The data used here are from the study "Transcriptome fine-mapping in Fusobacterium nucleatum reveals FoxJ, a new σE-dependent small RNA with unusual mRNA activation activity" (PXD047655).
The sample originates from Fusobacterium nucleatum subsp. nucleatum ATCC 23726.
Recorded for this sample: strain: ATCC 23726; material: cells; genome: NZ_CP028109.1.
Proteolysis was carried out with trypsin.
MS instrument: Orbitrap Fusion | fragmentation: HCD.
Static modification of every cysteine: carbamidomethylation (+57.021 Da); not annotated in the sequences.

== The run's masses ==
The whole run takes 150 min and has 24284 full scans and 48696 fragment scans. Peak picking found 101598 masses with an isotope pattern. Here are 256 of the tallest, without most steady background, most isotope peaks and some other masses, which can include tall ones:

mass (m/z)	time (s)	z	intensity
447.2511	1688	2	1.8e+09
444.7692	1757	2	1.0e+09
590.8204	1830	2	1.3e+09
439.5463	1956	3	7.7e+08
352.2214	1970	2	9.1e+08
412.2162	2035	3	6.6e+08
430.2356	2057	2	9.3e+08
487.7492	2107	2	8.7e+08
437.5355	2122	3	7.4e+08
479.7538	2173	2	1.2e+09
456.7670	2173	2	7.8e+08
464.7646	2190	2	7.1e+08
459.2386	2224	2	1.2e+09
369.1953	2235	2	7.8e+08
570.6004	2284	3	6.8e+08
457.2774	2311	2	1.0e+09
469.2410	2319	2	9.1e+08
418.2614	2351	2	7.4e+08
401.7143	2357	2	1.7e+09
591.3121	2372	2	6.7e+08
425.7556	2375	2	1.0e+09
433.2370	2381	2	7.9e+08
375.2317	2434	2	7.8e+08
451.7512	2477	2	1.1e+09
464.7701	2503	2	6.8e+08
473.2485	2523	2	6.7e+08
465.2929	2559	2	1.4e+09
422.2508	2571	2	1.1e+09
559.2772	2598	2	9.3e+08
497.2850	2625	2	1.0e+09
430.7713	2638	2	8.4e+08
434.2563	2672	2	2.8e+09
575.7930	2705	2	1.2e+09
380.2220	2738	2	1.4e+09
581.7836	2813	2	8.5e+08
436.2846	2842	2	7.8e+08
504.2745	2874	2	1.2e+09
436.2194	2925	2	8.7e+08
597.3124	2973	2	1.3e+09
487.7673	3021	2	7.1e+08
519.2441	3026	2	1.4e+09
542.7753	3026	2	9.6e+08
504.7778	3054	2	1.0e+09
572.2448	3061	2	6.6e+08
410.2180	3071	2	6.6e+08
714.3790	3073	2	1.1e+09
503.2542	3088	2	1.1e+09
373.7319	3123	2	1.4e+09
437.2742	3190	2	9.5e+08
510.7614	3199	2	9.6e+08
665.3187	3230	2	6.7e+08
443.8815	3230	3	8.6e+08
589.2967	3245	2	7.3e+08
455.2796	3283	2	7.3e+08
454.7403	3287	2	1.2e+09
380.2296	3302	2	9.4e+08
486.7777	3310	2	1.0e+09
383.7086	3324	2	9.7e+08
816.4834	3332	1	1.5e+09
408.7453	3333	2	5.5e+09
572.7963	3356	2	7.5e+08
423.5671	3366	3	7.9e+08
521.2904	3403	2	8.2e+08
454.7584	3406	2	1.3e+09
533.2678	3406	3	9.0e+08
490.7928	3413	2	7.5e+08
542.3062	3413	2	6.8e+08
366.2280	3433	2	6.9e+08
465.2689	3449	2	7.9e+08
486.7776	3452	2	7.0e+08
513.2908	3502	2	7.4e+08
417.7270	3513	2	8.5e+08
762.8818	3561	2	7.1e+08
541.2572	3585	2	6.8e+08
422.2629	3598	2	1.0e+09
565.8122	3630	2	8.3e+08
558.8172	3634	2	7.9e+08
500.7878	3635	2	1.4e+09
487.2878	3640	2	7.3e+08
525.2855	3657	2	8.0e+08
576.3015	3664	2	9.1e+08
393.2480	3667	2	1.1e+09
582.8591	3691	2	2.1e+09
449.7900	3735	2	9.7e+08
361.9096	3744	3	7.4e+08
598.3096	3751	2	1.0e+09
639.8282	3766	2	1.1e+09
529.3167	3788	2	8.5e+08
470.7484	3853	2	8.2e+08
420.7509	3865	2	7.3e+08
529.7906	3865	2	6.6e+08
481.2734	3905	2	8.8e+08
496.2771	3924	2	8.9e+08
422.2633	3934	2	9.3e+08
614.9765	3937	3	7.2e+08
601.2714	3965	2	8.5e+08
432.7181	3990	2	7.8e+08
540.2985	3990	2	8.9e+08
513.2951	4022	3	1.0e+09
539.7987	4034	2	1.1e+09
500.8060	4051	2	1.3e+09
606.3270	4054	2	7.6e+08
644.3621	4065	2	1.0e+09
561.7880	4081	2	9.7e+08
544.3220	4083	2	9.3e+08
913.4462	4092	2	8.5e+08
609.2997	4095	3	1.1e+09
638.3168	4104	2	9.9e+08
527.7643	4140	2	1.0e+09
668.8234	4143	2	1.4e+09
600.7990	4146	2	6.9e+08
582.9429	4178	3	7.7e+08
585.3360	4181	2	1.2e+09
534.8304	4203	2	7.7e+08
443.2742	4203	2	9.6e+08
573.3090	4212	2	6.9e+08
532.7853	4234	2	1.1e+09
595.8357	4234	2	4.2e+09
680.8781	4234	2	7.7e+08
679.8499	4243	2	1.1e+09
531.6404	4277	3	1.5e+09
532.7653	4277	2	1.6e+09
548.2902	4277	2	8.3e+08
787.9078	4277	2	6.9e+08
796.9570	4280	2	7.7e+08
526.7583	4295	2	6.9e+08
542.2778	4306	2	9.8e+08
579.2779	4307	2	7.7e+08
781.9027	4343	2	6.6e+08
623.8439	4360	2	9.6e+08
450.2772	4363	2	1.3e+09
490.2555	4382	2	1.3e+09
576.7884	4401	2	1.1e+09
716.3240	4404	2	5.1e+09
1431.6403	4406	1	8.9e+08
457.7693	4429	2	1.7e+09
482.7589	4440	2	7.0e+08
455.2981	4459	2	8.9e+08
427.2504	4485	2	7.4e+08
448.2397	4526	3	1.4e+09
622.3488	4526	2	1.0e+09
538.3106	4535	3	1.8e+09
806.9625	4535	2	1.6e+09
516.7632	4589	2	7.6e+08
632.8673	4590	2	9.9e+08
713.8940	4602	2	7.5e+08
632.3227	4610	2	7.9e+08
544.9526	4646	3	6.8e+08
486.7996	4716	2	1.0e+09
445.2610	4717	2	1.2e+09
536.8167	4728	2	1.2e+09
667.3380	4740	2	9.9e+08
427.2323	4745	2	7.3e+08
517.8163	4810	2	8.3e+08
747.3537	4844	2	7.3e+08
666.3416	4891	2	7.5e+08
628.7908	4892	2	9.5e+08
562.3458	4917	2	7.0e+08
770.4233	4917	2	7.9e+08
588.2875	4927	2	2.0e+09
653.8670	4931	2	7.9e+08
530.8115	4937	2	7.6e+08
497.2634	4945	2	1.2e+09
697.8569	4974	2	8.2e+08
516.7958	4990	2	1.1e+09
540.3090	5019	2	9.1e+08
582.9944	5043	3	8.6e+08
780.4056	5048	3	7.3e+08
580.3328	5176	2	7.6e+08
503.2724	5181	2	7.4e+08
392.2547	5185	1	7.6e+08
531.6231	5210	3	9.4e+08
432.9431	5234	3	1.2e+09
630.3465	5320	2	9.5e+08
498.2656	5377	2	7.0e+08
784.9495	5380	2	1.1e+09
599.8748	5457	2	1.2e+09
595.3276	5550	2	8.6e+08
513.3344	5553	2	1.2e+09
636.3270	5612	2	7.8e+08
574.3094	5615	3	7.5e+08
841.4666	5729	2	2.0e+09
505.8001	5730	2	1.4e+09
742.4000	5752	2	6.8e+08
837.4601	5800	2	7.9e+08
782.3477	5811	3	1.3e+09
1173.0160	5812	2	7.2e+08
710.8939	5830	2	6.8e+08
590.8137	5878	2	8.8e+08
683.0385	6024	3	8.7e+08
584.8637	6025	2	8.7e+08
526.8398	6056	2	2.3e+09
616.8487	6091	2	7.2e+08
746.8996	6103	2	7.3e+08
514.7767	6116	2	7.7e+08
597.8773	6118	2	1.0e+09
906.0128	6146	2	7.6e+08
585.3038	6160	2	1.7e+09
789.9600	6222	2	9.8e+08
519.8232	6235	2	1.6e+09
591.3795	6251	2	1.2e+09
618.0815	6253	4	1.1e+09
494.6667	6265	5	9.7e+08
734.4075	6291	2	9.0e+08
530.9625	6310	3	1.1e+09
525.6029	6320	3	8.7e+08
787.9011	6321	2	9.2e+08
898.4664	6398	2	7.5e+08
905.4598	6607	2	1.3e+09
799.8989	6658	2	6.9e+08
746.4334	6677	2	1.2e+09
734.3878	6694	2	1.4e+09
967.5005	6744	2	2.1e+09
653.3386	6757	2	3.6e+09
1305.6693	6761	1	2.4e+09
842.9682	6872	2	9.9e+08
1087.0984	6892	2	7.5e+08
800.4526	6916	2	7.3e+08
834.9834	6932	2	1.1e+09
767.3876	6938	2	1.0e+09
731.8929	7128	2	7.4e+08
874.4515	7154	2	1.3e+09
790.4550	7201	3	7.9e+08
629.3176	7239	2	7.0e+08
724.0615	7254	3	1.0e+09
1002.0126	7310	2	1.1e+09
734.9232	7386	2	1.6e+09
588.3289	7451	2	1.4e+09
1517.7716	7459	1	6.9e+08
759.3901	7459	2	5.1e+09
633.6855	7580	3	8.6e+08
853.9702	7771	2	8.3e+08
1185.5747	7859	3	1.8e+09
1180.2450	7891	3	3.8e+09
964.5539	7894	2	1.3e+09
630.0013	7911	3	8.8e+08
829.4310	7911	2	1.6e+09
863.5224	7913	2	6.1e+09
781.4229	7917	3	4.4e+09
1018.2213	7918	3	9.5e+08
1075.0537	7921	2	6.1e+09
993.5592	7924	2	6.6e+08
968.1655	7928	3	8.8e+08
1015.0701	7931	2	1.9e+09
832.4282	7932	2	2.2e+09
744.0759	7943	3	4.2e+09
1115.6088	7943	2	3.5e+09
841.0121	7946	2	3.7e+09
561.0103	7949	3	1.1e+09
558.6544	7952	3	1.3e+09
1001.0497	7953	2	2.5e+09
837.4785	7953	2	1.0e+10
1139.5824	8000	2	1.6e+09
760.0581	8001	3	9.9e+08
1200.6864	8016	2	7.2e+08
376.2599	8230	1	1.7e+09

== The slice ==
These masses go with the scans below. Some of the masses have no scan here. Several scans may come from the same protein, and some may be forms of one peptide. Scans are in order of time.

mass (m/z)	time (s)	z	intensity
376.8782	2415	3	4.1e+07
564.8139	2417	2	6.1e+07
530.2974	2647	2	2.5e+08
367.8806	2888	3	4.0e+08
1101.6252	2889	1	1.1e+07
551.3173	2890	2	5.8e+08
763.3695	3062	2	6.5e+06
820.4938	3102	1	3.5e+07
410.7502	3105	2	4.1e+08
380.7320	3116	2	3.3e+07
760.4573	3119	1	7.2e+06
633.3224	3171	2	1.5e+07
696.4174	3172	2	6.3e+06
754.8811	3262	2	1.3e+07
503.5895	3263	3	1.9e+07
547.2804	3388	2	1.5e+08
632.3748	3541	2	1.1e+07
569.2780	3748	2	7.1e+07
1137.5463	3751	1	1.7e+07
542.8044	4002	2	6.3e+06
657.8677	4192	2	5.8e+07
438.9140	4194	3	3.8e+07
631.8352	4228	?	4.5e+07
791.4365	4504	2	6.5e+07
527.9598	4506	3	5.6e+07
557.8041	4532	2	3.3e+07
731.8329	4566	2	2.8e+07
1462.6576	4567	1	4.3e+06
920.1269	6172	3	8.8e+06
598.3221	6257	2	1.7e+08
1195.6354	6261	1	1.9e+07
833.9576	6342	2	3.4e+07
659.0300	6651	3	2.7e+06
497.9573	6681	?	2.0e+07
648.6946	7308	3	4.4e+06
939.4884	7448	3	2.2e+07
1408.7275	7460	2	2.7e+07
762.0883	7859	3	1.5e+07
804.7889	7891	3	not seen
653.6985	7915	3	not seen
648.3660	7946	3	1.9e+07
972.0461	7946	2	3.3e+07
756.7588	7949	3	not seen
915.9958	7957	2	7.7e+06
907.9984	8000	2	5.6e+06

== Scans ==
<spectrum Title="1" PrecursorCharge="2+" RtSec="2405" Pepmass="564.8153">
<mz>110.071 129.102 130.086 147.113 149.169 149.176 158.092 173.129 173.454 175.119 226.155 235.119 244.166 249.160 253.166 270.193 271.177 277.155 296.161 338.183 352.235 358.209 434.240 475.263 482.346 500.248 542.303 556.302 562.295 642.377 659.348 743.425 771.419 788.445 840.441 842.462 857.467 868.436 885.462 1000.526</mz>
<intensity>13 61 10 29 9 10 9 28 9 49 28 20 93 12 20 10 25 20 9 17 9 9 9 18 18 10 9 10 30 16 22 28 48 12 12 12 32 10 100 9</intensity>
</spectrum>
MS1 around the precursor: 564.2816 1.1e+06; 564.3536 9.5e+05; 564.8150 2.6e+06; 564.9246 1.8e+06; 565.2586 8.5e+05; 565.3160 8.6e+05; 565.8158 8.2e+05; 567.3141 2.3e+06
Peak annotations:
129.102	y1-H2O
130.086	y1-NH3
147.113	y1
226.155	y2-H2O
244.166	y2
253.166	b2-NH3
270.193	b2
352.235	b3-NH3
358.209	y3
482.346	b4
556.302	precursor-NH3++
642.377	b5
743.425	a6
771.419	b6
857.467	a7
868.436	b7-NH3
885.462	b7
Match: IRVICENPK
Confidence in the match: 99%
Protein: Large ribosomal subunit protein bL36 (rpmJ, P68994)

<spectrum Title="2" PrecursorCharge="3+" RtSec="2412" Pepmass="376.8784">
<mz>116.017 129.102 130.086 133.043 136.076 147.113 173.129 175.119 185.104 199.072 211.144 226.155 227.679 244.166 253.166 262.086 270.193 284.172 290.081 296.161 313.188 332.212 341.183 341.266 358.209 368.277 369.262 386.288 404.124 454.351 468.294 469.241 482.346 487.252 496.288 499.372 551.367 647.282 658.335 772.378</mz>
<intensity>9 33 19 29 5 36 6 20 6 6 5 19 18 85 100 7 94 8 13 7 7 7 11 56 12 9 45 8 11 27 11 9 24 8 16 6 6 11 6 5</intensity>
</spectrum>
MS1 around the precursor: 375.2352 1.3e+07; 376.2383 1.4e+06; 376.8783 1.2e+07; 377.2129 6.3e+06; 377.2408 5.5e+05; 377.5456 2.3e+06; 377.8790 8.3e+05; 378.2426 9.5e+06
The same neutral mass as scan 1, in a different charge state and at about the same time. Shared peaks include scan 1's b2, b4, y1, y2 and y3.
Peak annotations:
129.102	y1-H2O
130.086	y1-NH3
133.043	imm. C(cam)
147.113	y1
226.155	y2-H2O
244.166	y2
253.166	b2-NH3
262.086	internal CE-CO
270.193	b2
290.081	internal CE
341.183	y3-NH3
341.266	a3
358.209	y3
369.262	b3
404.124	internal CEN
454.351	a4
469.241	y4-H2O
482.346	b4
487.252	y4
647.282	y5
Match: IRVICENPK
Confidence in the match: 99%
Protein: Large ribosomal subunit protein bL36 (rpmJ, P68994)

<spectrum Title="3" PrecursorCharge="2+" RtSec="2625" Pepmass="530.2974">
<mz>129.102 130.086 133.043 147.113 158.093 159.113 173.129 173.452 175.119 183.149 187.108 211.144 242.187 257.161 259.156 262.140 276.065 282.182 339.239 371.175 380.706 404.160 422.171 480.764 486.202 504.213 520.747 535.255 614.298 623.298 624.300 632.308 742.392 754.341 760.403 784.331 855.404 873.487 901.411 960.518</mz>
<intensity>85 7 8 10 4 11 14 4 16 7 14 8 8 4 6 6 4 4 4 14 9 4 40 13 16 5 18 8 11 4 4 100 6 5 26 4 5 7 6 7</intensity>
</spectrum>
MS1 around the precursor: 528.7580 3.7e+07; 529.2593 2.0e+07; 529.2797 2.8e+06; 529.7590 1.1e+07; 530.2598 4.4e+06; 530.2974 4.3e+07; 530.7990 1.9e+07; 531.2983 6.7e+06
Peak annotations:
129.102	y1-H2O
130.086	y1-NH3
133.043	imm. C(cam)
147.113	y1
159.113	a2
183.149	internal PI-CO
187.108	b2
211.144	internal PI
242.187	internal IK
262.140	y2
276.065	internal CD
282.182	b3-H2O
339.239	internal IKP
371.175	internal PIC
380.706	y6++
404.160	y3-H2O
422.171	y3
480.764	y8++
486.202	internal PICD
535.255	y4
614.298	y5-H2O
632.308	y5
742.392	y6-H2O
760.403	y6
873.487	y7
960.518	y8
Match: VSIKPICDK
Confidence in the match: 99%
Protein: Large ribosomal subunit protein bL36 (rpmJ, P68994)

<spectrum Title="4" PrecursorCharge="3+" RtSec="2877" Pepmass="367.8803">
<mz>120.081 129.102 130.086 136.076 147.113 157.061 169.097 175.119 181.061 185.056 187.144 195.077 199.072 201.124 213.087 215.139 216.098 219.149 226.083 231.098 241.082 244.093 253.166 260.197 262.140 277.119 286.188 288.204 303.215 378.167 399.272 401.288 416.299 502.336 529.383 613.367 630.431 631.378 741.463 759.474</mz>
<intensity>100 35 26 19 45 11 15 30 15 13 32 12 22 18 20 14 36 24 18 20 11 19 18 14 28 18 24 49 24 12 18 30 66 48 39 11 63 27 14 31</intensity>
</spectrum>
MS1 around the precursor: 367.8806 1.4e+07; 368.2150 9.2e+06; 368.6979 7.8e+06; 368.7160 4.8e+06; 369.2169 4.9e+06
Peak annotations:
129.102	y1-H2O
130.086	y1-NH3
147.113	y1
286.188	y2-NH3
303.215	y2
399.272	y3-NH3
416.299	y3
529.383	y4
630.431	y5
741.463	y6-H2O
759.474	y6
Match: VNEETLLRK
Confidence in the match: 99%
Protein: Large ribosomal subunit protein uL10 (rplJ, Q8RHI4)

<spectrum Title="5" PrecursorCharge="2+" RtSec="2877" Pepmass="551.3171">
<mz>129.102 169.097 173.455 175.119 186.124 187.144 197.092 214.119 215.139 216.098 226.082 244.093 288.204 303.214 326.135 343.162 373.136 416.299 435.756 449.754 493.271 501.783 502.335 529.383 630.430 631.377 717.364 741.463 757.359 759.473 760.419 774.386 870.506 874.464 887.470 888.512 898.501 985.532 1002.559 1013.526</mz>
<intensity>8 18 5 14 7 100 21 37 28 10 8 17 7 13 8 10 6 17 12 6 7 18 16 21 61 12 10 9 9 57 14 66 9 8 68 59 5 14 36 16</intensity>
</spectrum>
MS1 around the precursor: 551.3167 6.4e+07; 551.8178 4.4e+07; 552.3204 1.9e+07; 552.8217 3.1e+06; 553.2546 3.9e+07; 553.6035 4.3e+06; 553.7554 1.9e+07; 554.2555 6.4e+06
The same neutral mass as scan 4, at another charge and at about the same time. Recurring here: scan 4's y2, y3, y4, y5 and y6.
Peak annotations:
129.102	y1-H2O
186.124	a2
187.144	internal TL-CO
197.092	b2-NH3
214.119	b2
215.139	internal TL
216.098	internal NE-CO
226.082	internal NE-H2O
244.093	internal NE
303.214	y2
326.135	b3-NH3
343.162	b3
373.136	internal NEE
416.299	y3
435.756	y7-H2O++
493.271	y8-NH3++
501.783	y8++
529.383	y4
630.430	y5
741.463	y6-H2O
759.473	y6
870.506	y7-H2O
888.512	y7
985.532	y8-NH3
1002.559	y8
Match: VNEETLLRK
Confidence in the match: 99%
Protein: Large ribosomal subunit protein uL10 (rplJ, Q8RHI4)

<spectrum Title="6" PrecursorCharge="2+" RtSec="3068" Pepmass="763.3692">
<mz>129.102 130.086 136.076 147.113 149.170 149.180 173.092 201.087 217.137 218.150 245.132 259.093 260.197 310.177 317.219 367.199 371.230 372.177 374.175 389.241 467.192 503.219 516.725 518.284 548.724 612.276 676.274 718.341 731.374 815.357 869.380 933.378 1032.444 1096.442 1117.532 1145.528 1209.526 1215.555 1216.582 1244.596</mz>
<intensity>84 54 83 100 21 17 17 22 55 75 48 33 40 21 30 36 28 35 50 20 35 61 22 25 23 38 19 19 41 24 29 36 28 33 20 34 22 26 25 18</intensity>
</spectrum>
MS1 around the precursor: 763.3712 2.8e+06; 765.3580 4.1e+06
Peak annotations:
129.102	y1-H2O
130.086	y1-NH3
136.076	imm. Y
147.113	y1
218.150	y2
317.219	y3
467.192	b8++
548.724	b9++
612.276	b5-CH4SO
676.274	b5
731.374	precursor-CH4SO++
869.380	b8-CH4SO
933.378	b8
1032.444	b9-CH4SO
1096.442	b9
1145.528	b10-CH4SO
1209.526	b10
1244.596	b11-CH4SO
Match: QM[+15.9949]REN[+0.9840]GAEYLVAK
Confidence in the match: 95%
Protein: Large ribosomal subunit protein uL10 (rplJ, Q8RHI4)

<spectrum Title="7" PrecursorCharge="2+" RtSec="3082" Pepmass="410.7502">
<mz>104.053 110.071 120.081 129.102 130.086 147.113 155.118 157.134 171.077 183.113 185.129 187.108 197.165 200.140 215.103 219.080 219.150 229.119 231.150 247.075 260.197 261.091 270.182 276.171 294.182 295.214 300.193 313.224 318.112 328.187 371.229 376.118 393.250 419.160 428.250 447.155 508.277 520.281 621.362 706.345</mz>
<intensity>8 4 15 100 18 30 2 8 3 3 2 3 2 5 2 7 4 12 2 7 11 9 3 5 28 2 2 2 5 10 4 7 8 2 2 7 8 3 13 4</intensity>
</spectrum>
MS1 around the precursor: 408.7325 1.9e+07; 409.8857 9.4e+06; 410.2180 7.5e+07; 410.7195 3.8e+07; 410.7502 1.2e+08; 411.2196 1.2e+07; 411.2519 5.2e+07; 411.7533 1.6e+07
Peak annotations:
120.081	imm. F
129.102	y1-H2O
130.086	y1-NH3
147.113	y1
183.113	b2-NH3
200.140	b2
276.171	y2-H2O
294.182	y2
295.214	b3-H2O
313.224	b3
328.187	internal LDV
393.250	y3
428.250	b4
508.277	y4
621.362	y5
Match: AKLDVFK
Confidence in the match: 99%
Protein: Large ribosomal subunit protein uL10 (rplJ, Q8RHI4)

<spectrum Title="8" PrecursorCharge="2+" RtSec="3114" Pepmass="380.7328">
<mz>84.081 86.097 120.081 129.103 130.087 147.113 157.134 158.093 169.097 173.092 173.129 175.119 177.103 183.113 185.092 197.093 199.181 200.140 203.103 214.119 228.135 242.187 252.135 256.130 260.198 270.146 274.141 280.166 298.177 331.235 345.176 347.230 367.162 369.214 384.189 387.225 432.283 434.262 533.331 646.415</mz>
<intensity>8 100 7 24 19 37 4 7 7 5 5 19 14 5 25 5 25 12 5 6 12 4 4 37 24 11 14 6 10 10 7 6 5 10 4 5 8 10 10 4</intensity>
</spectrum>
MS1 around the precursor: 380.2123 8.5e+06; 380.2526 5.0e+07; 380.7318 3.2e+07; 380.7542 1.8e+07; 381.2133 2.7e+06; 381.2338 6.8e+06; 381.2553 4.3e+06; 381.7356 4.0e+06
Peak annotations:
84.081	imm. K-NH3
86.097	imm. L/I
129.103	y1-H2O
130.087	y1-NH3
147.113	y1
197.093	b2-NH3
214.119	b2
242.187	y2-H2O
260.198	y2
347.230	y3
434.262	y4
Match: VNLSSIK
Confidence in the match: 99%
Protein: Formiminotransferase-cyclodeaminase (HMPREF0397_0587, D5RBK2)

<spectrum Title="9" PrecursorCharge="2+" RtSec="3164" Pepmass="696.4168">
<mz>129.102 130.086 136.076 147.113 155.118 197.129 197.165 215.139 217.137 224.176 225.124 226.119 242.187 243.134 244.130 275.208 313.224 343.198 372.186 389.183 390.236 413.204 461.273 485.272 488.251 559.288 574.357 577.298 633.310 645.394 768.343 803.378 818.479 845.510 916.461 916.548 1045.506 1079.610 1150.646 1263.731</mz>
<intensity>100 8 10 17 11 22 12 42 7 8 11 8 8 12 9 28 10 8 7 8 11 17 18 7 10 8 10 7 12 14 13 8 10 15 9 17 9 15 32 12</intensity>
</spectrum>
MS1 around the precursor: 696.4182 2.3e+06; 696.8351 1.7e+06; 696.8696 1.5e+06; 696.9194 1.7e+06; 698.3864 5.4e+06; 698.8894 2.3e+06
Peak annotations:
129.102	y1-H2O
130.086	y1-NH3
136.076	imm. Y
147.113	y1
224.176	b2-H2O
242.187	b2
244.130	internal DK
275.208	y2
313.224	b3
343.198	internal ATVA
390.236	y3
461.273	y4
574.357	y5
645.394	y6
818.479	b8
845.510	y8
916.548	y9
1079.610	y10
1150.646	y11
1263.731	y12
Match: KLAYATVAIADKK
Confidence in the match: 99%
Protein: Large ribosomal subunit protein uL10 (rplJ, Q8RHI4)

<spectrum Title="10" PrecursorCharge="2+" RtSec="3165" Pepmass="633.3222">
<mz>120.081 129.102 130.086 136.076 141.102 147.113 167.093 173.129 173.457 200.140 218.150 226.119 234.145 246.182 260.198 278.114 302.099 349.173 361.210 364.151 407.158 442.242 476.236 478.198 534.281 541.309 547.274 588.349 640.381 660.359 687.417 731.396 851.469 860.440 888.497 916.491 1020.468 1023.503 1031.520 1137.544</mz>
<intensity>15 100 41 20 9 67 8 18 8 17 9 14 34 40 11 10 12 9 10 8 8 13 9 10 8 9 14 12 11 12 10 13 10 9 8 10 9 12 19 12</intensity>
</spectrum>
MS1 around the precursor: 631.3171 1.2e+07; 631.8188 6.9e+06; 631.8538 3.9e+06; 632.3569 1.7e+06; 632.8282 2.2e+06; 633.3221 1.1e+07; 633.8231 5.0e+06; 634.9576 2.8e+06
Peak annotations:
129.102	y1-H2O
130.086	y1-NH3
136.076	imm. Y
147.113	y1
226.119	b2-NH3
246.182	y2
278.114	internal NY
302.099	internal ADD
361.210	y3
364.151	internal YEA
407.158	internal NYE
476.236	y4
478.198	internal NYEA
547.274	y5
660.359	y6
731.396	y7
860.440	y8
1020.468	b9
1023.503	y9
1137.544	y10
Match: KNYEALADDVK
Confidence in the match: 99%
Protein: Formiminotransferase-cyclodeaminase (HMPREF0397_0587, D5RBK2)

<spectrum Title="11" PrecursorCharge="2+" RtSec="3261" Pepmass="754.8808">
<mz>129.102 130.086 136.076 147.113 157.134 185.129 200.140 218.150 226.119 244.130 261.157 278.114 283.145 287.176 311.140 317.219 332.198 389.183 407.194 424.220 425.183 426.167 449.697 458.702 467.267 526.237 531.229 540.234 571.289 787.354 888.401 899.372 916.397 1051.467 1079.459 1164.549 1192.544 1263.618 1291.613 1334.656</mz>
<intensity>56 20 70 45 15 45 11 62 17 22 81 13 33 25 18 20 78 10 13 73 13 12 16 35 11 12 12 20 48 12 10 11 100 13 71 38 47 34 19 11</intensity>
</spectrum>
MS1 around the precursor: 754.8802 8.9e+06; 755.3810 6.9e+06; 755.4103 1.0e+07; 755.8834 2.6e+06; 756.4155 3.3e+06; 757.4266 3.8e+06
Compared with scan 6, the neutral mass is about 16.98 Da lighter. Recurring here: scan 6's y1, y2 and y3. Moved by the same mass, divided by the ion's charge: that scan's b8 to 916.397, b8++ to 458.702, b9 to 1079.459, b9++ to 540.234, b10 to 1192.544.
Peak annotations:
129.102	y1-H2O
130.086	y1-NH3
136.076	imm. Y
147.113	y1
200.140	y2-H2O
218.150	y2
317.219	y3
449.697	b8-H2O++
458.702	b8++
531.229	b9-H2O++
540.234	b9++
787.354	b7
888.401	a8
899.372	b8-NH3
916.397	b8
1051.467	a9
1079.459	b9
1164.549	a10
1192.544	b10
1263.618	a11
1291.613	b11
Match: QMRENGAEYLVAK
Confidence in the match: 99%
Protein: Large ribosomal subunit protein uL10 (rplJ, Q8RHI4)

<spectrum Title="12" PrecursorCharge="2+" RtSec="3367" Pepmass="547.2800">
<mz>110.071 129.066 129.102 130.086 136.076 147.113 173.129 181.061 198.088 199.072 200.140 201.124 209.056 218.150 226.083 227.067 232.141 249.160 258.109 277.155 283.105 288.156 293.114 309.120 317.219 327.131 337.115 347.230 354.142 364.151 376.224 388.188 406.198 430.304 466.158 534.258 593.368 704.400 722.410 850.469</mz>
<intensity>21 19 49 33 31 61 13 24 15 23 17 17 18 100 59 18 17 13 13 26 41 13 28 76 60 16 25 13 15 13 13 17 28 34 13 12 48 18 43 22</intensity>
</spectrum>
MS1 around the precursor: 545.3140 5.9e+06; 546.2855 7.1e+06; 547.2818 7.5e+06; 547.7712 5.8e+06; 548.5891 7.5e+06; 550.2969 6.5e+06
Relative to scan 11, the neutral mass is about 415.20 Da lighter. The peaks in common include scan 11's y1, y2 and y3.
Peak annotations:
129.066	internal GA
129.102	y1-H2O
130.086	y1-NH3
136.076	imm. Y
147.113	y1
200.140	y2-H2O
201.124	y2-NH3
218.150	y2
226.083	b2-H2O
227.067	b2-NH3
249.160	internal YL-CO
258.109	internal GAE
277.155	internal YL
283.105	b3-H2O
293.114	internal EY
317.219	y3
354.142	b4-H2O
364.151	internal AEY
376.224	internal YLV
388.188	internal EYL-H2O
406.198	internal EYL
430.304	y4
593.368	y5
704.400	y6-H2O
722.410	y6
850.469	y8
Match: ENGAEYLVAK
Confidence in the match: 99%
Protein: Large ribosomal subunit protein uL10 (rplJ, Q8RHI4)

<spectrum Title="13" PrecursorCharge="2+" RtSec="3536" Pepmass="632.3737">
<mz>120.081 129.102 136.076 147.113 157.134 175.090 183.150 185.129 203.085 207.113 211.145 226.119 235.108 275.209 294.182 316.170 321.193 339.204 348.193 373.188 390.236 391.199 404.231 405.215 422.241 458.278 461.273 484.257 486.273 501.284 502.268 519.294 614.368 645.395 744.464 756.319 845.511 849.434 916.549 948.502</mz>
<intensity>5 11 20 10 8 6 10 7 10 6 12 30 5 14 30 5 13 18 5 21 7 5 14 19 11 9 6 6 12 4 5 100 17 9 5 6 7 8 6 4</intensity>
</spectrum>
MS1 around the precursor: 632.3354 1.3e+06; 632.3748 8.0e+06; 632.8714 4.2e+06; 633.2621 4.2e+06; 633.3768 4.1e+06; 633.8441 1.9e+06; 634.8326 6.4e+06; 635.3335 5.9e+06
Against scan 9, this peptide measures about 128.09 Da lighter. Recurring here: scan 9's y1, y2, y3, y4, y6, y8 and y9.
Peak annotations:
129.102	y1-H2O
136.076	imm. Y
147.113	y1
157.134	a2
185.129	b2
275.209	y2
348.193	b3
390.236	y3
461.273	y4
502.268	b5-H2O
645.395	y6
744.464	y7
845.511	y8
916.549	y9
Match: LAYATVAIADKK
Confidence in the match: 90%
Protein: Large ribosomal subunit protein uL10 (rplJ, Q8RHI4)

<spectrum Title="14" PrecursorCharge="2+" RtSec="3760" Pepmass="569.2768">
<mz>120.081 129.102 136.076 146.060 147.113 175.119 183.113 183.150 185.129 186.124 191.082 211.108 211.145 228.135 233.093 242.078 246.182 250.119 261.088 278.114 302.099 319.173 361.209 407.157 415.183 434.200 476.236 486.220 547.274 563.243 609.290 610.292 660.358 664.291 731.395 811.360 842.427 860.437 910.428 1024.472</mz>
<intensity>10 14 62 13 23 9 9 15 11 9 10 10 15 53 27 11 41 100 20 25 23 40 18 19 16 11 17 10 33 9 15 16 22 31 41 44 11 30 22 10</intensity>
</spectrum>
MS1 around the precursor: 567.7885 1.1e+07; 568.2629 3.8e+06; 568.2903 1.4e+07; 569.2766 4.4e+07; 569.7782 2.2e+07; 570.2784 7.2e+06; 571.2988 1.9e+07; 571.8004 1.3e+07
Compared with scan 10, the neutral mass is about 128.09 Da lighter. Recurring here: scan 10's y1, y2, y3, y4, y5, y6, y7 and y8.
Peak annotations:
129.102	y1-H2O
136.076	imm. Y
147.113	y1
185.129	internal AL
246.182	y2
250.119	a2
261.088	b2-NH3
278.114	b2
302.099	internal ADD
361.209	y3
407.157	b3
415.183	internal LADD
476.236	y4
547.274	y5
660.358	y6
731.395	y7
842.427	y8-H2O
860.437	y8
Match: NYEALADDVK
Confidence in the match: 99%
Protein: Formiminotransferase-cyclodeaminase (HMPREF0397_0587, D5RBK2)
Another precursor seems to contribute: INVFTEDGSR, charge 2, m/z 569.28; its peaks: y1 175.119, b2 228.135, y3 319.173, y4 434.200, y5 563.243, y6 664.291, y7 811.360, y8 910.428, y9 1024.472

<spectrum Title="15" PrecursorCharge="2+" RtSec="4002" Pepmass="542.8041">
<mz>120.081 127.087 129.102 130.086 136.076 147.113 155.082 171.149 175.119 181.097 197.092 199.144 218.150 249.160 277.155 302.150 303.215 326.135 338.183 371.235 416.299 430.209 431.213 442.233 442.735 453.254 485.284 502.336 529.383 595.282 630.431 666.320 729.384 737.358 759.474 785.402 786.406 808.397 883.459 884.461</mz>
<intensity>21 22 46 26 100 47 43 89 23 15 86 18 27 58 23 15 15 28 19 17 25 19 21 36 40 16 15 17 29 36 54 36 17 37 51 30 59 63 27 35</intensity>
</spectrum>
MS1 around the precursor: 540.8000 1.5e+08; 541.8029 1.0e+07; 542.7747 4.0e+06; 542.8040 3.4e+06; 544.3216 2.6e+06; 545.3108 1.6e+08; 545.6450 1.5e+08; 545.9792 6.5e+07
Relative to scan 4, this peptide measures about 17.03 Da lighter. Recurring here: scan 4's y1, y2, y3, y4, y5 and y6.
Peak annotations:
129.102	y1-H2O
130.086	y1-NH3
147.113	y1
197.092	b2
303.215	y2
326.135	b3
371.235	y6-H2O++
416.299	y3
529.383	y4
630.431	y5
759.474	y6
Match: VN[-17.0265]EETLLRK
Confidence in the match: 75%
Protein: Large ribosomal subunit protein uL10 (rplJ, Q8RHI4), if the peptide is right

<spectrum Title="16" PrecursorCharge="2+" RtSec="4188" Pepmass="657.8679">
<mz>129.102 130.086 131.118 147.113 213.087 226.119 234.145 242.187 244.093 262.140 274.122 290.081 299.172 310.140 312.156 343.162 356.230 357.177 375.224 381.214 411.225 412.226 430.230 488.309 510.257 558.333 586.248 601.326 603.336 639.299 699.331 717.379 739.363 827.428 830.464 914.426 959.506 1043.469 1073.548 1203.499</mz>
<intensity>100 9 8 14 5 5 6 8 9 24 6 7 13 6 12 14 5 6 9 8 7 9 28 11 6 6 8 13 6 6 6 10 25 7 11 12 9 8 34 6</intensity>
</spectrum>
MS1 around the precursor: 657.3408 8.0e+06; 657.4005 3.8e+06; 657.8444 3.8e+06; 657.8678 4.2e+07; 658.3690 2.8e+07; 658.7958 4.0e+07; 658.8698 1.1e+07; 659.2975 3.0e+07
Peak annotations:
129.102	y1-H2O
130.086	y1-NH3
147.113	y1
242.187	b2
262.140	y2
343.162	internal LND
356.230	b3
357.177	internal NEL
375.224	y3
488.309	y4
601.326	y10++
603.336	y5
717.379	y6
827.428	b7
830.464	y7
959.506	y8
1073.548	y9
Match: IKNELNDLIDK
Confidence in the match: 99%
Protein: Formiminotransferase-cyclodeaminase (HMPREF0397_0587, D5RBK2)
Another precursor seems to contribute: ICEFQEEFSK, charge 2, m/z 658.80; its peaks: y2 234.145, b2 274.122, y3 381.214, y4 510.257, y5 639.299, y7 914.426, y8 1043.469, y9 1203.499

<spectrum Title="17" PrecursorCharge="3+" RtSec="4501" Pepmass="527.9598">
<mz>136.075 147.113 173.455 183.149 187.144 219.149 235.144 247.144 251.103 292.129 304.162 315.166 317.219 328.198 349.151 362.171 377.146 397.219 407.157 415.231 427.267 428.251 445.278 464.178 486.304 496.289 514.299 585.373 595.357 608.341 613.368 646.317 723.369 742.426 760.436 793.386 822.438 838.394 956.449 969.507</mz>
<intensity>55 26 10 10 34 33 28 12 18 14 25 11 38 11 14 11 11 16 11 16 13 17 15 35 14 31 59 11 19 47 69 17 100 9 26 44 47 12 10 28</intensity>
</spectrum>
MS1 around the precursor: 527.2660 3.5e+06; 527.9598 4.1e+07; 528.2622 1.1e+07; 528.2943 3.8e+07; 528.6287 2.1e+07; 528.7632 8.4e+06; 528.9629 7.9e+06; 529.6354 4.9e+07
Peak annotations:
136.075	imm. Y
147.113	y1
219.149	internal VF-CO
247.144	internal VF
292.129	internal YQ
315.166	internal QSV
317.219	y3
328.198	b3
349.151	internal YQG
362.171	internal FVD
397.219	b4-H2O
407.157	internal DYQ
415.231	b4
427.267	y4-H2O
428.251	y4-NH3
445.278	y4
464.178	internal DYQG
486.304	a5
496.289	b5-H2O
514.299	b5
585.373	a6
595.357	b6-H2O
608.341	y5
613.368	b6
723.369	y6
742.426	b7-H2O
760.436	b7
822.438	y7
969.507	y8
Match: KAQSVVFVDYQGIK
Confidence in the match: 99%
Protein: Large ribosomal subunit protein uL10 (rplJ, Q8RHI4)

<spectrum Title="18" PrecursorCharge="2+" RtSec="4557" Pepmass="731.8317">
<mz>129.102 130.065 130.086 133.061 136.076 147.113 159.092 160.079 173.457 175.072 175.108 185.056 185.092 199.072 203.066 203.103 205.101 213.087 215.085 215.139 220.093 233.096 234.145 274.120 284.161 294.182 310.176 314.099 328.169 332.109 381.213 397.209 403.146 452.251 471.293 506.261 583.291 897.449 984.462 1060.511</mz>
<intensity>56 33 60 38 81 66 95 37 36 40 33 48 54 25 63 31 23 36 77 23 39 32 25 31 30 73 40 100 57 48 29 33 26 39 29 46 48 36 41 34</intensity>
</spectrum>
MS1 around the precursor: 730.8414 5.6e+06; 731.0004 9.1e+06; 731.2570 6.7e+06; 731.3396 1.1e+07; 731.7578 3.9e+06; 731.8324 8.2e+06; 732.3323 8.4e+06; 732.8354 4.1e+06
Peak annotations:
129.102	y1-H2O
130.086	y1-NH3
136.076	imm. Y
147.113	y1
175.072	a2
185.056	b2-H2O
203.066	b2
274.120	internal MAA
310.176	y2
314.099	b3-H2O
332.109	b3
381.213	y3
403.146	b4
452.251	y4
583.291	y5
897.449	y8
1060.511	y9
Match: DSEAYNTVMAAYK
Confidence in the match: 99%
Protein: Formiminotransferase-cyclodeaminase (HMPREF0397_0587, D5RBK2)

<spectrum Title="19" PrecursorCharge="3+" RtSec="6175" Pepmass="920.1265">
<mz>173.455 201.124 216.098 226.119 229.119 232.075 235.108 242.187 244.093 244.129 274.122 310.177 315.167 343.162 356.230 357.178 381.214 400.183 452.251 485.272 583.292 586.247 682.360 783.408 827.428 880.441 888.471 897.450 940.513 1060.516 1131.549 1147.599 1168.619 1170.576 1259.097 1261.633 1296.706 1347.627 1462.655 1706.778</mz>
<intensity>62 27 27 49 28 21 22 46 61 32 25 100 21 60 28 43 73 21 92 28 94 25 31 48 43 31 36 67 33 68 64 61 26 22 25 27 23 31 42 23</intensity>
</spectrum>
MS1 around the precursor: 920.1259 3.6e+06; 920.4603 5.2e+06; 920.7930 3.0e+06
Against scan 18, the neutral mass is about 1295.71 Da heavier. Shared peaks include scan 18's y2, y3, y4, y5, y8 and y9.
Peak annotations:
201.124	internal TV
216.098	internal NT
229.119	internal DL
235.108	internal AY
242.187	b2
244.093	internal NE
244.129	internal DK
274.122	internal MAA
310.177	y2
315.167	internal NTV
343.162	internal LND
356.230	b3
357.178	internal NEL
381.214	y3
452.251	y4
485.272	b4
583.292	y5
682.360	y6
783.408	y7
827.428	b7
897.450	y8
940.513	b8
1060.516	y9
1131.549	y10
1168.619	b10
1259.097	y22++
1347.627	y12
1462.655	y13
Match: IKNELNDLIDKDSEAYNTVMAAYK
Confidence in the match: 99%
Protein: Formiminotransferase-cyclodeaminase (HMPREF0397_0587, D5RBK2)

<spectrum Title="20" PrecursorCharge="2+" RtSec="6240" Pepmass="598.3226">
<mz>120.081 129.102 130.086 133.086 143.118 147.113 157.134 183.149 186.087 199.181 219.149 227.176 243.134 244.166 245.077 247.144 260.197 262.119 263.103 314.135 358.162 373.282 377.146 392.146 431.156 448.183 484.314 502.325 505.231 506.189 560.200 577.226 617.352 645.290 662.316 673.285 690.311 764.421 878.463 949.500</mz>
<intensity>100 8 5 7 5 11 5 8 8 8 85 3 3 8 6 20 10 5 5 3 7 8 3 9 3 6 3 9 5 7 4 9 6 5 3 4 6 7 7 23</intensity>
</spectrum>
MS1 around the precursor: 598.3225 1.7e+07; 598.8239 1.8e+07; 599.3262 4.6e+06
Peak annotations:
120.081	imm. F
129.102	y1-H2O
130.086	y1-NH3
147.113	y1
186.087	internal AN
199.181	internal LL-CO
219.149	a2
227.176	internal LL
243.134	internal EL
245.077	internal DE
247.144	b2
260.197	y2
262.119	internal NF
263.103	internal FD
358.162	internal DEL
373.282	y3
377.146	internal NFD
392.146	internal FDE
448.183	internal ANFD
484.314	y4-H2O
502.325	y4
505.231	internal FDEL
506.189	internal NFDE
617.352	y5
764.421	y6
878.463	y7
949.500	y8
Match: FVANFDELLK
Confidence in the match: 99%
Protein: Formiminotransferase-cyclodeaminase (HMPREF0397_0587, D5RBK2)

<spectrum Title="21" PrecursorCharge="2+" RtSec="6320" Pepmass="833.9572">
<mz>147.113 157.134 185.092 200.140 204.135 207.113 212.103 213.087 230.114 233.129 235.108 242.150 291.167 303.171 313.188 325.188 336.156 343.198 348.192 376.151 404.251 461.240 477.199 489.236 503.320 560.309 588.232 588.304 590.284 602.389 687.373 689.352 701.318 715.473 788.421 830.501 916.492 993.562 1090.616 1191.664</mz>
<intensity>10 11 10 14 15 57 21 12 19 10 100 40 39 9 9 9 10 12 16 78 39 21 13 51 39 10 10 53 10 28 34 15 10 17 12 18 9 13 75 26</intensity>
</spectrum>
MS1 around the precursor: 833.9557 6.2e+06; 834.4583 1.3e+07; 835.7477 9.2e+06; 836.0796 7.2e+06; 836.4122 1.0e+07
Peak annotations:
147.113	y1
204.135	y2
207.113	a2
212.103	internal QT-H2O
230.114	internal QT
235.108	b2
242.150	internal IQ
291.167	y3
313.188	internal AIQ
325.188	internal IQT-H2O
343.198	internal IQT
348.192	b3
376.151	internal PYD
404.251	y4
477.199	internal TPYD
489.236	internal PYDI
503.320	y5
588.304	internal PYDIV
602.389	y6
687.373	internal PYDIVV
715.473	y7
830.501	y8
993.562	y9
1090.616	y10
1191.664	y11
Match: YAIQTPYDIVVLSGK
Confidence in the match: 99%
Protein: Formiminotransferase-cyclodeaminase (HMPREF0397_0587, D5RBK2)

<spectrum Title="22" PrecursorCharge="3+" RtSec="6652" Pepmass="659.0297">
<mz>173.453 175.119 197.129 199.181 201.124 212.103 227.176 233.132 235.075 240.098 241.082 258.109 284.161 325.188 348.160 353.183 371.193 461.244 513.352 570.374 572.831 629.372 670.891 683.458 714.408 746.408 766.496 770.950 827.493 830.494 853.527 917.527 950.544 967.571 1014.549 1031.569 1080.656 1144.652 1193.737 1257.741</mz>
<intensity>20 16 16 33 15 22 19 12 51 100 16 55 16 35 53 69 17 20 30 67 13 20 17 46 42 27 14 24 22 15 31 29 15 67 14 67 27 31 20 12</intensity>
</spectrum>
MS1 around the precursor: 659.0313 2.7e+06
Peak annotations:
199.181	internal LL-CO
201.124	internal LS
227.176	internal LL
235.075	internal SM[+15.9949]
240.098	b2-H2O
241.082	b2-NH3
258.109	b2
348.160	internal LSM[+15.9949]
353.183	b3-H2O
371.193	b3
461.244	internal LLSM[+15.9949]
513.352	y4
570.374	y5
572.831	y10++
629.372	y11++
683.458	y6
714.408	y13-CH4SO++
746.408	y13++
766.496	y7-CH4SO
830.494	y7
853.527	y8-CH4SO
917.527	y8
967.571	y9-CH4SO
1014.549	y9-NH3
1031.569	y9
1080.656	y10-CH4SO
1144.652	y10
1193.737	y11-CH4SO
1257.741	y11
Match: EQLLSM[+15.9949]LLNSM[+15.9949]LGPIRK
Confidence in the match: 99%
Protein: Large ribosomal subunit protein uL10 (rplJ, Q8RHI4)

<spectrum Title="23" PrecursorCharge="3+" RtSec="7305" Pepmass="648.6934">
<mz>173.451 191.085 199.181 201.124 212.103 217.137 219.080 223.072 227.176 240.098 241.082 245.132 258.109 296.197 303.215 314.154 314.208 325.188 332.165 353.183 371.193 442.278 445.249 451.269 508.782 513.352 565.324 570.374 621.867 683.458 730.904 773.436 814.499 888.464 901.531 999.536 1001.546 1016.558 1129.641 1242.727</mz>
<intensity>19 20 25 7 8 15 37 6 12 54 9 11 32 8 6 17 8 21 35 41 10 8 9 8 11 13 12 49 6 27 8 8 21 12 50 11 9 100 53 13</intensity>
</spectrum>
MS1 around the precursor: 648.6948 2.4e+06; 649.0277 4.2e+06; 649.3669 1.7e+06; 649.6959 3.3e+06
Relative to scan 22, the neutral mass is about 31.01 Da lighter. The peaks in common include scan 22's b2, b3, y4, y5 and y6. Shifted by that mass, divided by the ion's charge: that scan's y13++ to 730.904.
Peak annotations:
191.085	internal SM-CO
199.181	internal LL-CO
201.124	internal LS
217.137	internal ML-CO
219.080	internal SM
227.176	internal LL
240.098	b2-H2O
241.082	b2-NH3
245.132	internal ML
258.109	b2
296.197	internal LLS-H2O
303.215	y2
314.154	internal LSM-H2O
314.208	internal LLS
332.165	internal LSM
353.183	b3-H2O
371.193	b3
445.249	internal LLSM
451.269	y8++
508.782	y9++
513.352	y4
565.324	y10++
570.374	y5
621.867	y11++
683.458	y6
730.904	y13++
814.499	y7
901.531	y8
999.536	y9-NH3
1016.558	y9
1129.641	y10
1242.727	y11
Match: EQLLSMLLN[+0.9840]SMLGPIRK
Confidence in the match: 99%
Protein: Large ribosomal subunit protein uL10 (rplJ, Q8RHI4)

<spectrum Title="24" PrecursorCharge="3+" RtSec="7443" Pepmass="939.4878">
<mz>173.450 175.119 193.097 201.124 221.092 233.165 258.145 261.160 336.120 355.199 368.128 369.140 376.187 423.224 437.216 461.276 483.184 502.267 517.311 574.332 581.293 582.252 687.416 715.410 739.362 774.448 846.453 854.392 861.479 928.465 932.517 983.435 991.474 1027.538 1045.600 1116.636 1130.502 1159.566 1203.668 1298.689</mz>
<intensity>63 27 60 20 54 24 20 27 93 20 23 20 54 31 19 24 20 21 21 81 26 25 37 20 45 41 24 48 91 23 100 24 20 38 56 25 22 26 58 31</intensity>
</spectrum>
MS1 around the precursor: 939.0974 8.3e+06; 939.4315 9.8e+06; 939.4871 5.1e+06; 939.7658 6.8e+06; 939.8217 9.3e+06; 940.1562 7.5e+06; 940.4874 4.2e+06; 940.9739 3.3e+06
Peak annotations:
175.119	y1
201.124	internal SL
233.165	a2
258.145	internal VSA
261.160	b2
376.187	b3
437.216	internal PAPGGG
517.311	y5
574.332	y6
687.416	y7
774.448	y8
861.479	y9
932.517	y10
991.474	b9
1045.600	y11
1116.636	y12
1159.566	b11
1203.668	y13
Match: FLDIVDSNSPAPGGGSVSALASSLGASLAR
Confidence in the match: 90%
Protein: Formiminotransferase-cyclodeaminase (HMPREF0397_0587, D5RBK2)

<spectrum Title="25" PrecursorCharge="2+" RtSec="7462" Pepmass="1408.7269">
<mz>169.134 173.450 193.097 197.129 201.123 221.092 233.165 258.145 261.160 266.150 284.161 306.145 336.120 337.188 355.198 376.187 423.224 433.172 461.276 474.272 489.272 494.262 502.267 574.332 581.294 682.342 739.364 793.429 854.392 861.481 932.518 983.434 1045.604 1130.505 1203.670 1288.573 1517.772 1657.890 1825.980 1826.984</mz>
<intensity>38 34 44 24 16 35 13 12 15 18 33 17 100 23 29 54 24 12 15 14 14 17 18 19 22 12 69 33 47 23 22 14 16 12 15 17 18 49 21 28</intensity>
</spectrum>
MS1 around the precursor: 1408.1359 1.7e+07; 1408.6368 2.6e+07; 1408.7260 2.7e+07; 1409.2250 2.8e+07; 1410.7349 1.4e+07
The same neutral mass as scan 24, in a different charge state and at about the same time. The peaks in common include scan 24's b2, b3, y6, y9, y10, y11 and y13.
Peak annotations:
233.165	a2
258.145	internal VSA
261.160	b2
266.150	internal PAP
376.187	b3
461.276	a4
489.272	b4
574.332	y6
861.481	y9
932.518	y10
1045.604	y11
1203.670	y13
1657.890	y19
1825.980	y21
1826.984	y21 isotope
Match: FLDIVDSNSPAPGGGSVSALASSLGASLAR
Confidence in the match: 90%
Protein: Formiminotransferase-cyclodeaminase (HMPREF0397_0587, D5RBK2)

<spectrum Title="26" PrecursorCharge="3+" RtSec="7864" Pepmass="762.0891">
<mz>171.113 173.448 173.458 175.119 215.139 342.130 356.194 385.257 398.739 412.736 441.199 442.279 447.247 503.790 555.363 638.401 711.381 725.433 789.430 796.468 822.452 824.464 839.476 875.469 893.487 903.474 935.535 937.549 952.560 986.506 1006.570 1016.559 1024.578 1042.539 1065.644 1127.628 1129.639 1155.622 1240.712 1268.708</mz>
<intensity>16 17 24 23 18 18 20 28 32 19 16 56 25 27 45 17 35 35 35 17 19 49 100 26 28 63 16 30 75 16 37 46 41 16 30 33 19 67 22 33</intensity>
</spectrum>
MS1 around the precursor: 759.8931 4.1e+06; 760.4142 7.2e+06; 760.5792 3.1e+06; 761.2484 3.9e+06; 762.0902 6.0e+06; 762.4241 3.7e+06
Peak annotations:
171.113	internal LG
175.119	y1
356.194	b6++
385.257	y3
412.736	b7++
442.279	y4
503.790	b9-H2O++
555.363	y5
638.401	y6-CH4SO
711.381	b6
725.433	y7-CH4SO
789.430	y7
796.468	a7
824.464	b7
839.476	y8-CH4SO
903.474	y8
937.549	b8
952.560	y9-CH4SO
1006.570	b9-H2O
1016.559	y9
1024.578	b9
1065.644	y10-CH4SO
1127.628	a10
1129.639	y10
1155.622	b10
1240.712	a11
1268.708	b11
Match: LPSREQLLSMLLNSM[+15.9949]LGPIR
Confidence in the match: 99%
Protein: Large ribosomal subunit protein uL10 (rplJ, Q8RHI4)

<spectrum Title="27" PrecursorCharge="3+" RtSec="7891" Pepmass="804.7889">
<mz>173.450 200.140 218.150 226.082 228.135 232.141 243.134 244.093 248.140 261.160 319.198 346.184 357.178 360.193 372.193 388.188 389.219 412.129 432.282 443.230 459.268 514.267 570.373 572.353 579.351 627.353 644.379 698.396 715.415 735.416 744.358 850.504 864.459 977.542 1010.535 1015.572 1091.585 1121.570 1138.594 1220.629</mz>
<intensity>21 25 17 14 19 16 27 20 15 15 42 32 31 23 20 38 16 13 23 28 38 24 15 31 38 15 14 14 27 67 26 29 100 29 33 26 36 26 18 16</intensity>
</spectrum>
Peak annotations:
200.140	y3-NH3++
570.373	y5
1015.572	y9
Match: LPSREQLLSM[+15.9949]LLNSMLGPIRK
Confidence in the match: 55%
Protein: Large ribosomal subunit protein uL10 (rplJ, Q8RHI4), if the peptide is right

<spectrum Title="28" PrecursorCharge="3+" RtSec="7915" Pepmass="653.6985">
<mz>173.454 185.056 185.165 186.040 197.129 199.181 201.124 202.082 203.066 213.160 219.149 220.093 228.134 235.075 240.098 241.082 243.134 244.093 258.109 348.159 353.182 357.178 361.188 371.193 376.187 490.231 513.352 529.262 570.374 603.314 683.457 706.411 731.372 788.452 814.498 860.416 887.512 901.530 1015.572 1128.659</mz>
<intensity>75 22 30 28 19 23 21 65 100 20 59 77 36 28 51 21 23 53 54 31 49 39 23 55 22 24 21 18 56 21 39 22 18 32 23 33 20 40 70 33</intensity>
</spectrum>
Compared with scan 22, the neutral mass is about 15.99 Da lighter. The peaks in common include that scan's b2, b3, y4, y5 and y6. Shifted by that mass: that scan's y7 to 814.498, y8 to 901.530, y9 to 1015.572, y10 to 1128.659.
Peak annotations:
240.098	b2-H2O
241.082	b2-NH3
258.109	b2
348.159	internal LSM[+15.9949]
353.182	b3-H2O
371.193	b3
513.352	y4
570.374	y5
683.457	y6
814.498	y7
901.530	y8
1015.572	y9
1128.659	y10
Match: EQLLSM[+15.9949]LLNSMLGPIRK
Confidence in the match: 99%
Protein: Large ribosomal subunit protein uL10 (rplJ, Q8RHI4)

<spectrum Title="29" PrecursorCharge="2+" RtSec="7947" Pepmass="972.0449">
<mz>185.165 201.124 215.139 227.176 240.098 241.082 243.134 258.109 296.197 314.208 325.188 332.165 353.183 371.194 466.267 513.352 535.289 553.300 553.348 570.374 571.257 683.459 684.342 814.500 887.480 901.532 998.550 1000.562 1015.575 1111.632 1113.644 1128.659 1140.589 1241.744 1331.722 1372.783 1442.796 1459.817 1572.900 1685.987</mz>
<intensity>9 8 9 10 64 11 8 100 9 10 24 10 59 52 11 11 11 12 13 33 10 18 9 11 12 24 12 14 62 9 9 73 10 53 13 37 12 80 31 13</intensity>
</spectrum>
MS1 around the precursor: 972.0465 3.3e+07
Compared with scan 23, the neutral mass is about 0.98 Da lighter. Shared peaks include scan 23's b2, b3, y4, y5, y6, y7 and y8. Shifted by that mass: that scan's y9 to 1015.575, y10 to 1128.659, y11 to 1241.744.
Peak annotations:
201.124	internal LS
227.176	internal LL
240.098	b2-H2O
241.082	b2-NH3
258.109	b2
296.197	internal LLS-H2O
314.208	internal LLS
332.165	internal LSM
353.183	b3-H2O
371.194	b3
466.267	b4-H2O
513.352	y4
553.300	b5-H2O
553.348	y5-NH3
570.374	y5
683.459	y6
684.342	b6-H2O
814.500	y7
901.532	y8
998.550	y9-NH3
1015.575	y9
1111.632	y10-NH3
1128.659	y10
1241.744	y11
1372.783	y12
1442.796	y13-NH3
1459.817	y13
1572.900	y14
1685.987	y15
Match: EQLLSMLLNSMLGPIRK
Confidence in the match: 99%
Protein: Large ribosomal subunit protein uL10 (rplJ, Q8RHI4)

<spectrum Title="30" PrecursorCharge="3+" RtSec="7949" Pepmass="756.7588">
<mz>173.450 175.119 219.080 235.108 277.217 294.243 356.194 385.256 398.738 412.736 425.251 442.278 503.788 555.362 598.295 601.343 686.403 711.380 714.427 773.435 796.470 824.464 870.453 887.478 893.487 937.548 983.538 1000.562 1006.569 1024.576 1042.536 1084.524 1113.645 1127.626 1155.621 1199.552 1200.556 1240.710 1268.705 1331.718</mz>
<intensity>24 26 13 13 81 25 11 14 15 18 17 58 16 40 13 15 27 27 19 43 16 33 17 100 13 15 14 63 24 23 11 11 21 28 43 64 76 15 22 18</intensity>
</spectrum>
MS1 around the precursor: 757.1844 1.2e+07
Relative to scan 26, this peptide measures about 15.99 Da lighter. The peaks in common include that scan's b8, b9, b10, b11, y1, y3, y4 and y5. Shifted by that mass: that scan's y7 to 773.435, y8 to 887.478, y9 to 1000.562, y10 to 1113.645.
Peak annotations:
175.119	y1
219.080	internal SM
356.194	b6++
385.256	y3
412.736	b7++
425.251	y4-NH3
442.278	y4
503.788	b9-H2O++
555.362	y5
598.295	internal PSREQ
686.403	y6
711.380	b6
773.435	y7
796.470	a7
824.464	b7
870.453	y8-NH3
887.478	y8
937.548	b8
983.538	y9-NH3
1000.562	y9
1006.569	b9-H2O
1024.576	b9
1113.645	y10
1127.626	a10
1155.621	b10
1240.710	a11
1268.705	b11
1331.718	y12
Match: LPSREQLLSMLLNSMLGPIR
Confidence in the match: 99%
Protein: Large ribosomal subunit protein uL10 (rplJ, Q8RHI4)

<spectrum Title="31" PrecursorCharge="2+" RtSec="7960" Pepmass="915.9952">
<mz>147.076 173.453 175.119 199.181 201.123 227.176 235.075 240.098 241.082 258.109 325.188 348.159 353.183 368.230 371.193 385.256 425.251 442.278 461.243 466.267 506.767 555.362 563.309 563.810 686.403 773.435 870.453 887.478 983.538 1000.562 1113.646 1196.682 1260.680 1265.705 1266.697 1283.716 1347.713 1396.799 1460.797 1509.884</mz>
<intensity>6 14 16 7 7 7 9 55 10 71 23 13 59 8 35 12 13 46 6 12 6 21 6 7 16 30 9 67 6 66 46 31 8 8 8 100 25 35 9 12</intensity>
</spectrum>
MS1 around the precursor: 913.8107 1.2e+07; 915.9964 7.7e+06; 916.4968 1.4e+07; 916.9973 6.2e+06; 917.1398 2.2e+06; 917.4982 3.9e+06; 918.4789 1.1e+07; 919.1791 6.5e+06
Against scan 28, this peptide measures about 128.10 Da lighter. The peaks in common include scan 28's b2 and b3. Moved by the same mass: that scan's y4 to 385.256 (y3 here), y5 to 442.278 (y4 here), y6 to 555.362 (y5 here), y7 to 686.403 (y6 here), y8 to 773.435 (y7 here).
Peak annotations:
175.119	y1
199.181	internal LL-CO
201.123	internal LS
227.176	internal LL
235.075	internal SM[+15.9949]
240.098	b2-H2O
241.082	b2-NH3
258.109	b2
348.159	internal LSM[+15.9949]
353.183	b3-H2O
368.230	y3-NH3
371.193	b3
385.256	y3
425.251	y4-NH3
442.278	y4
461.243	internal LLSM[+15.9949]
466.267	b4-H2O
555.362	y5
686.403	y6
773.435	y7
870.453	y8-NH3
887.478	y8
983.538	y9-NH3
1000.562	y9
1113.646	y10
1196.682	y11-CH4SO
1260.680	y11
1283.716	y12-CH4SO
1347.713	y12
1396.799	y13-CH4SO
1460.797	y13
1509.884	y14-CH4SO
Match: EQLLSM[+15.9949]LLNSMLGPIR
Confidence in the match: 99%
Protein: Large ribosomal subunit protein uL10 (rplJ, Q8RHI4)

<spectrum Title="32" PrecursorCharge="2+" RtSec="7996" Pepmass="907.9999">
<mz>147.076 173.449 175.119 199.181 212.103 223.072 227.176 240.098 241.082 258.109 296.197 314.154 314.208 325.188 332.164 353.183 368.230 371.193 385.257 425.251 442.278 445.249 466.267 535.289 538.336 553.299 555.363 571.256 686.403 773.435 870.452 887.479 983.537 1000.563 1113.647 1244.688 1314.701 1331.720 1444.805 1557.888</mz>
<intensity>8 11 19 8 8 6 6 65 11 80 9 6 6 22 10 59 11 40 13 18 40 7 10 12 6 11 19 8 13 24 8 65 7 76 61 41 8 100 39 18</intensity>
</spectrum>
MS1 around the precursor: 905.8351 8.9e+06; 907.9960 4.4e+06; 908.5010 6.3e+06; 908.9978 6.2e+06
Against scan 31, the neutral mass is about 15.99 Da lighter. Recurring here: that scan's y3, y4, y5, y6, y7, y8, y9 and y10. Shifted by that mass: scan 31's y11 to 1244.688, y12 to 1331.720, y13 to 1444.805.
Peak annotations:
175.119	y1
199.181	internal LL-CO
227.176	internal LL
240.098	b2-H2O
241.082	b2-NH3
258.109	b2
296.197	internal LLS-H2O
314.154	internal LSM-H2O
314.208	internal LLS
332.164	internal LSM
353.183	b3-H2O
368.230	y3-NH3
371.193	b3
385.257	y3
425.251	y4-NH3
442.278	y4
445.249	internal LLSM
466.267	b4-H2O
538.336	y5-NH3
553.299	b5-H2O
555.363	y5
686.403	y6
773.435	y7
870.452	y8-NH3
887.479	y8
983.537	y9-NH3
1000.563	y9
1113.647	y10
1244.688	y11
1314.701	y12-NH3
1331.720	y12
1444.805	y13
1557.888	y14
Match: EQLLSMLLNSMLGPIR
Confidence in the match: 99%
Protein: Large ribosomal subunit protein uL10 (rplJ, Q8RHI4)

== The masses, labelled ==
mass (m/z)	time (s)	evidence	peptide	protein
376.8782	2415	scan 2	IRVICENPK	rpmJ
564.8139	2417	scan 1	IRVICENPK	rpmJ
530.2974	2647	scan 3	VSIKPICDK	rpmJ
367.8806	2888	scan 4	VNEETLLRK	rplJ
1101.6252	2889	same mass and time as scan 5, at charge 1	VNEETLLRK	rplJ
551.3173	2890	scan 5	VNEETLLRK	rplJ
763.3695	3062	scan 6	QM[+15.9949]REN[+0.9840]GAEYLVAK	rplJ
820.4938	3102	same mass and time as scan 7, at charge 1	AKLDVFK	rplJ
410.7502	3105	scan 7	AKLDVFK	rplJ
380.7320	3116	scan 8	VNLSSIK	Formiminotransferase-cyclodeaminase (D5RBK2)
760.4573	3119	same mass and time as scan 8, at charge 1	VNLSSIK	Formiminotransferase-cyclodeaminase (D5RBK2)
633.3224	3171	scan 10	KNYEALADDVK	Formiminotransferase-cyclodeaminase (D5RBK2)
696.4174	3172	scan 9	KLAYATVAIADKK	rplJ
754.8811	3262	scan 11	QMRENGAEYLVAK	rplJ
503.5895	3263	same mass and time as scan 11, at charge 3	QMRENGAEYLVAK	rplJ
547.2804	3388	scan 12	ENGAEYLVAK	rplJ
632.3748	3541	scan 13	LAYATVAIADKK	rplJ
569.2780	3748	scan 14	NYEALADDVK	Formiminotransferase-cyclodeaminase (D5RBK2)
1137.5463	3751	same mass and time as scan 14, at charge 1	NYEALADDVK	Formiminotransferase-cyclodeaminase (D5RBK2)
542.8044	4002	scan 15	VN[-17.0265]EETLLRK (uncertain)	rplJ, if the peptide is right
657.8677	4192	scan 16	IKNELNDLIDK	Formiminotransferase-cyclodeaminase (D5RBK2)
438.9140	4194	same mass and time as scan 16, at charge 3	IKNELNDLIDK	Formiminotransferase-cyclodeaminase (D5RBK2)
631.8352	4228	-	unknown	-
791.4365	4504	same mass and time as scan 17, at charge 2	KAQSVVFVDYQGIK	rplJ
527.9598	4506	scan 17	KAQSVVFVDYQGIK	rplJ
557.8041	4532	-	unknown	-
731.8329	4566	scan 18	DSEAYNTVMAAYK	Formiminotransferase-cyclodeaminase (D5RBK2)
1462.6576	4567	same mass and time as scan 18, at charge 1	DSEAYNTVMAAYK	Formiminotransferase-cyclodeaminase (D5RBK2)
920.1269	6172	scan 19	IKNELNDLIDKDSEAYNTVMAAYK	Formiminotransferase-cyclodeaminase (D5RBK2)
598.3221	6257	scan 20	FVANFDELLK	Formiminotransferase-cyclodeaminase (D5RBK2)
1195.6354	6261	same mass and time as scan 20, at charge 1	FVANFDELLK	Formiminotransferase-cyclodeaminase (D5RBK2)
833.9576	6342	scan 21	YAIQTPYDIVVLSGK	Formiminotransferase-cyclodeaminase (D5RBK2)
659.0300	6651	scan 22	EQLLSM[+15.9949]LLNSM[+15.9949]LGPIRK	rplJ
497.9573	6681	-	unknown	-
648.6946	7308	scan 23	EQLLSMLLN[+0.9840]SMLGPIRK	rplJ
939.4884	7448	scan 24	FLDIVDSNSPAPGGGSVSALASSLGASLAR	Formiminotransferase-cyclodeaminase (D5RBK2)
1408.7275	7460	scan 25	FLDIVDSNSPAPGGGSVSALASSLGASLAR	Formiminotransferase-cyclodeaminase (D5RBK2)
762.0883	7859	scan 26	LPSREQLLSMLLNSM[+15.9949]LGPIR	rplJ
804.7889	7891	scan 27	LPSREQLLSM[+15.9949]LLNSMLGPIRK (uncertain)	rplJ, if the peptide is right
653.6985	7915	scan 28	EQLLSM[+15.9949]LLNSMLGPIRK	rplJ
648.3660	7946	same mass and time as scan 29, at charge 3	EQLLSMLLNSMLGPIRK	rplJ
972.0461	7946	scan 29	EQLLSMLLNSMLGPIRK	rplJ
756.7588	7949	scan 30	LPSREQLLSMLLNSMLGPIR	rplJ
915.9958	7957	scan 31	EQLLSM[+15.9949]LLNSMLGPIR	rplJ
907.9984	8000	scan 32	EQLLSMLLNSMLGPIR	rplJ

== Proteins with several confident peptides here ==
- Scans 1, 2 and 3: 2 peptides of Large ribosomal subunit protein bL36 (rpmJ, P68994). These scans cover residues 5-13 and 23-31 of its 37 residues.
- Scans 4, 5, 6, 7, 9, 11, 12, 13, 17, 22, 23, 26, 28, 29, 30, 31 and 32: 10 peptides of Large ribosomal subunit protein uL10 (rplJ, Q8RHI4). These scans cover residues 19-54, 105-111 and 133-165 of its 170 residues. Scans 15 and 27 may belong here too.
- Scans 8, 10, 14, 16, 18, 19, 20, 21, 24 and 25: 9 peptides of Formiminotransferase-cyclodeaminase (HMPREF0397_0587, D5RBK2). These scans cover residues 11-40, 50-60, 63-96, 118-132 and 172-178 of its 212 residues.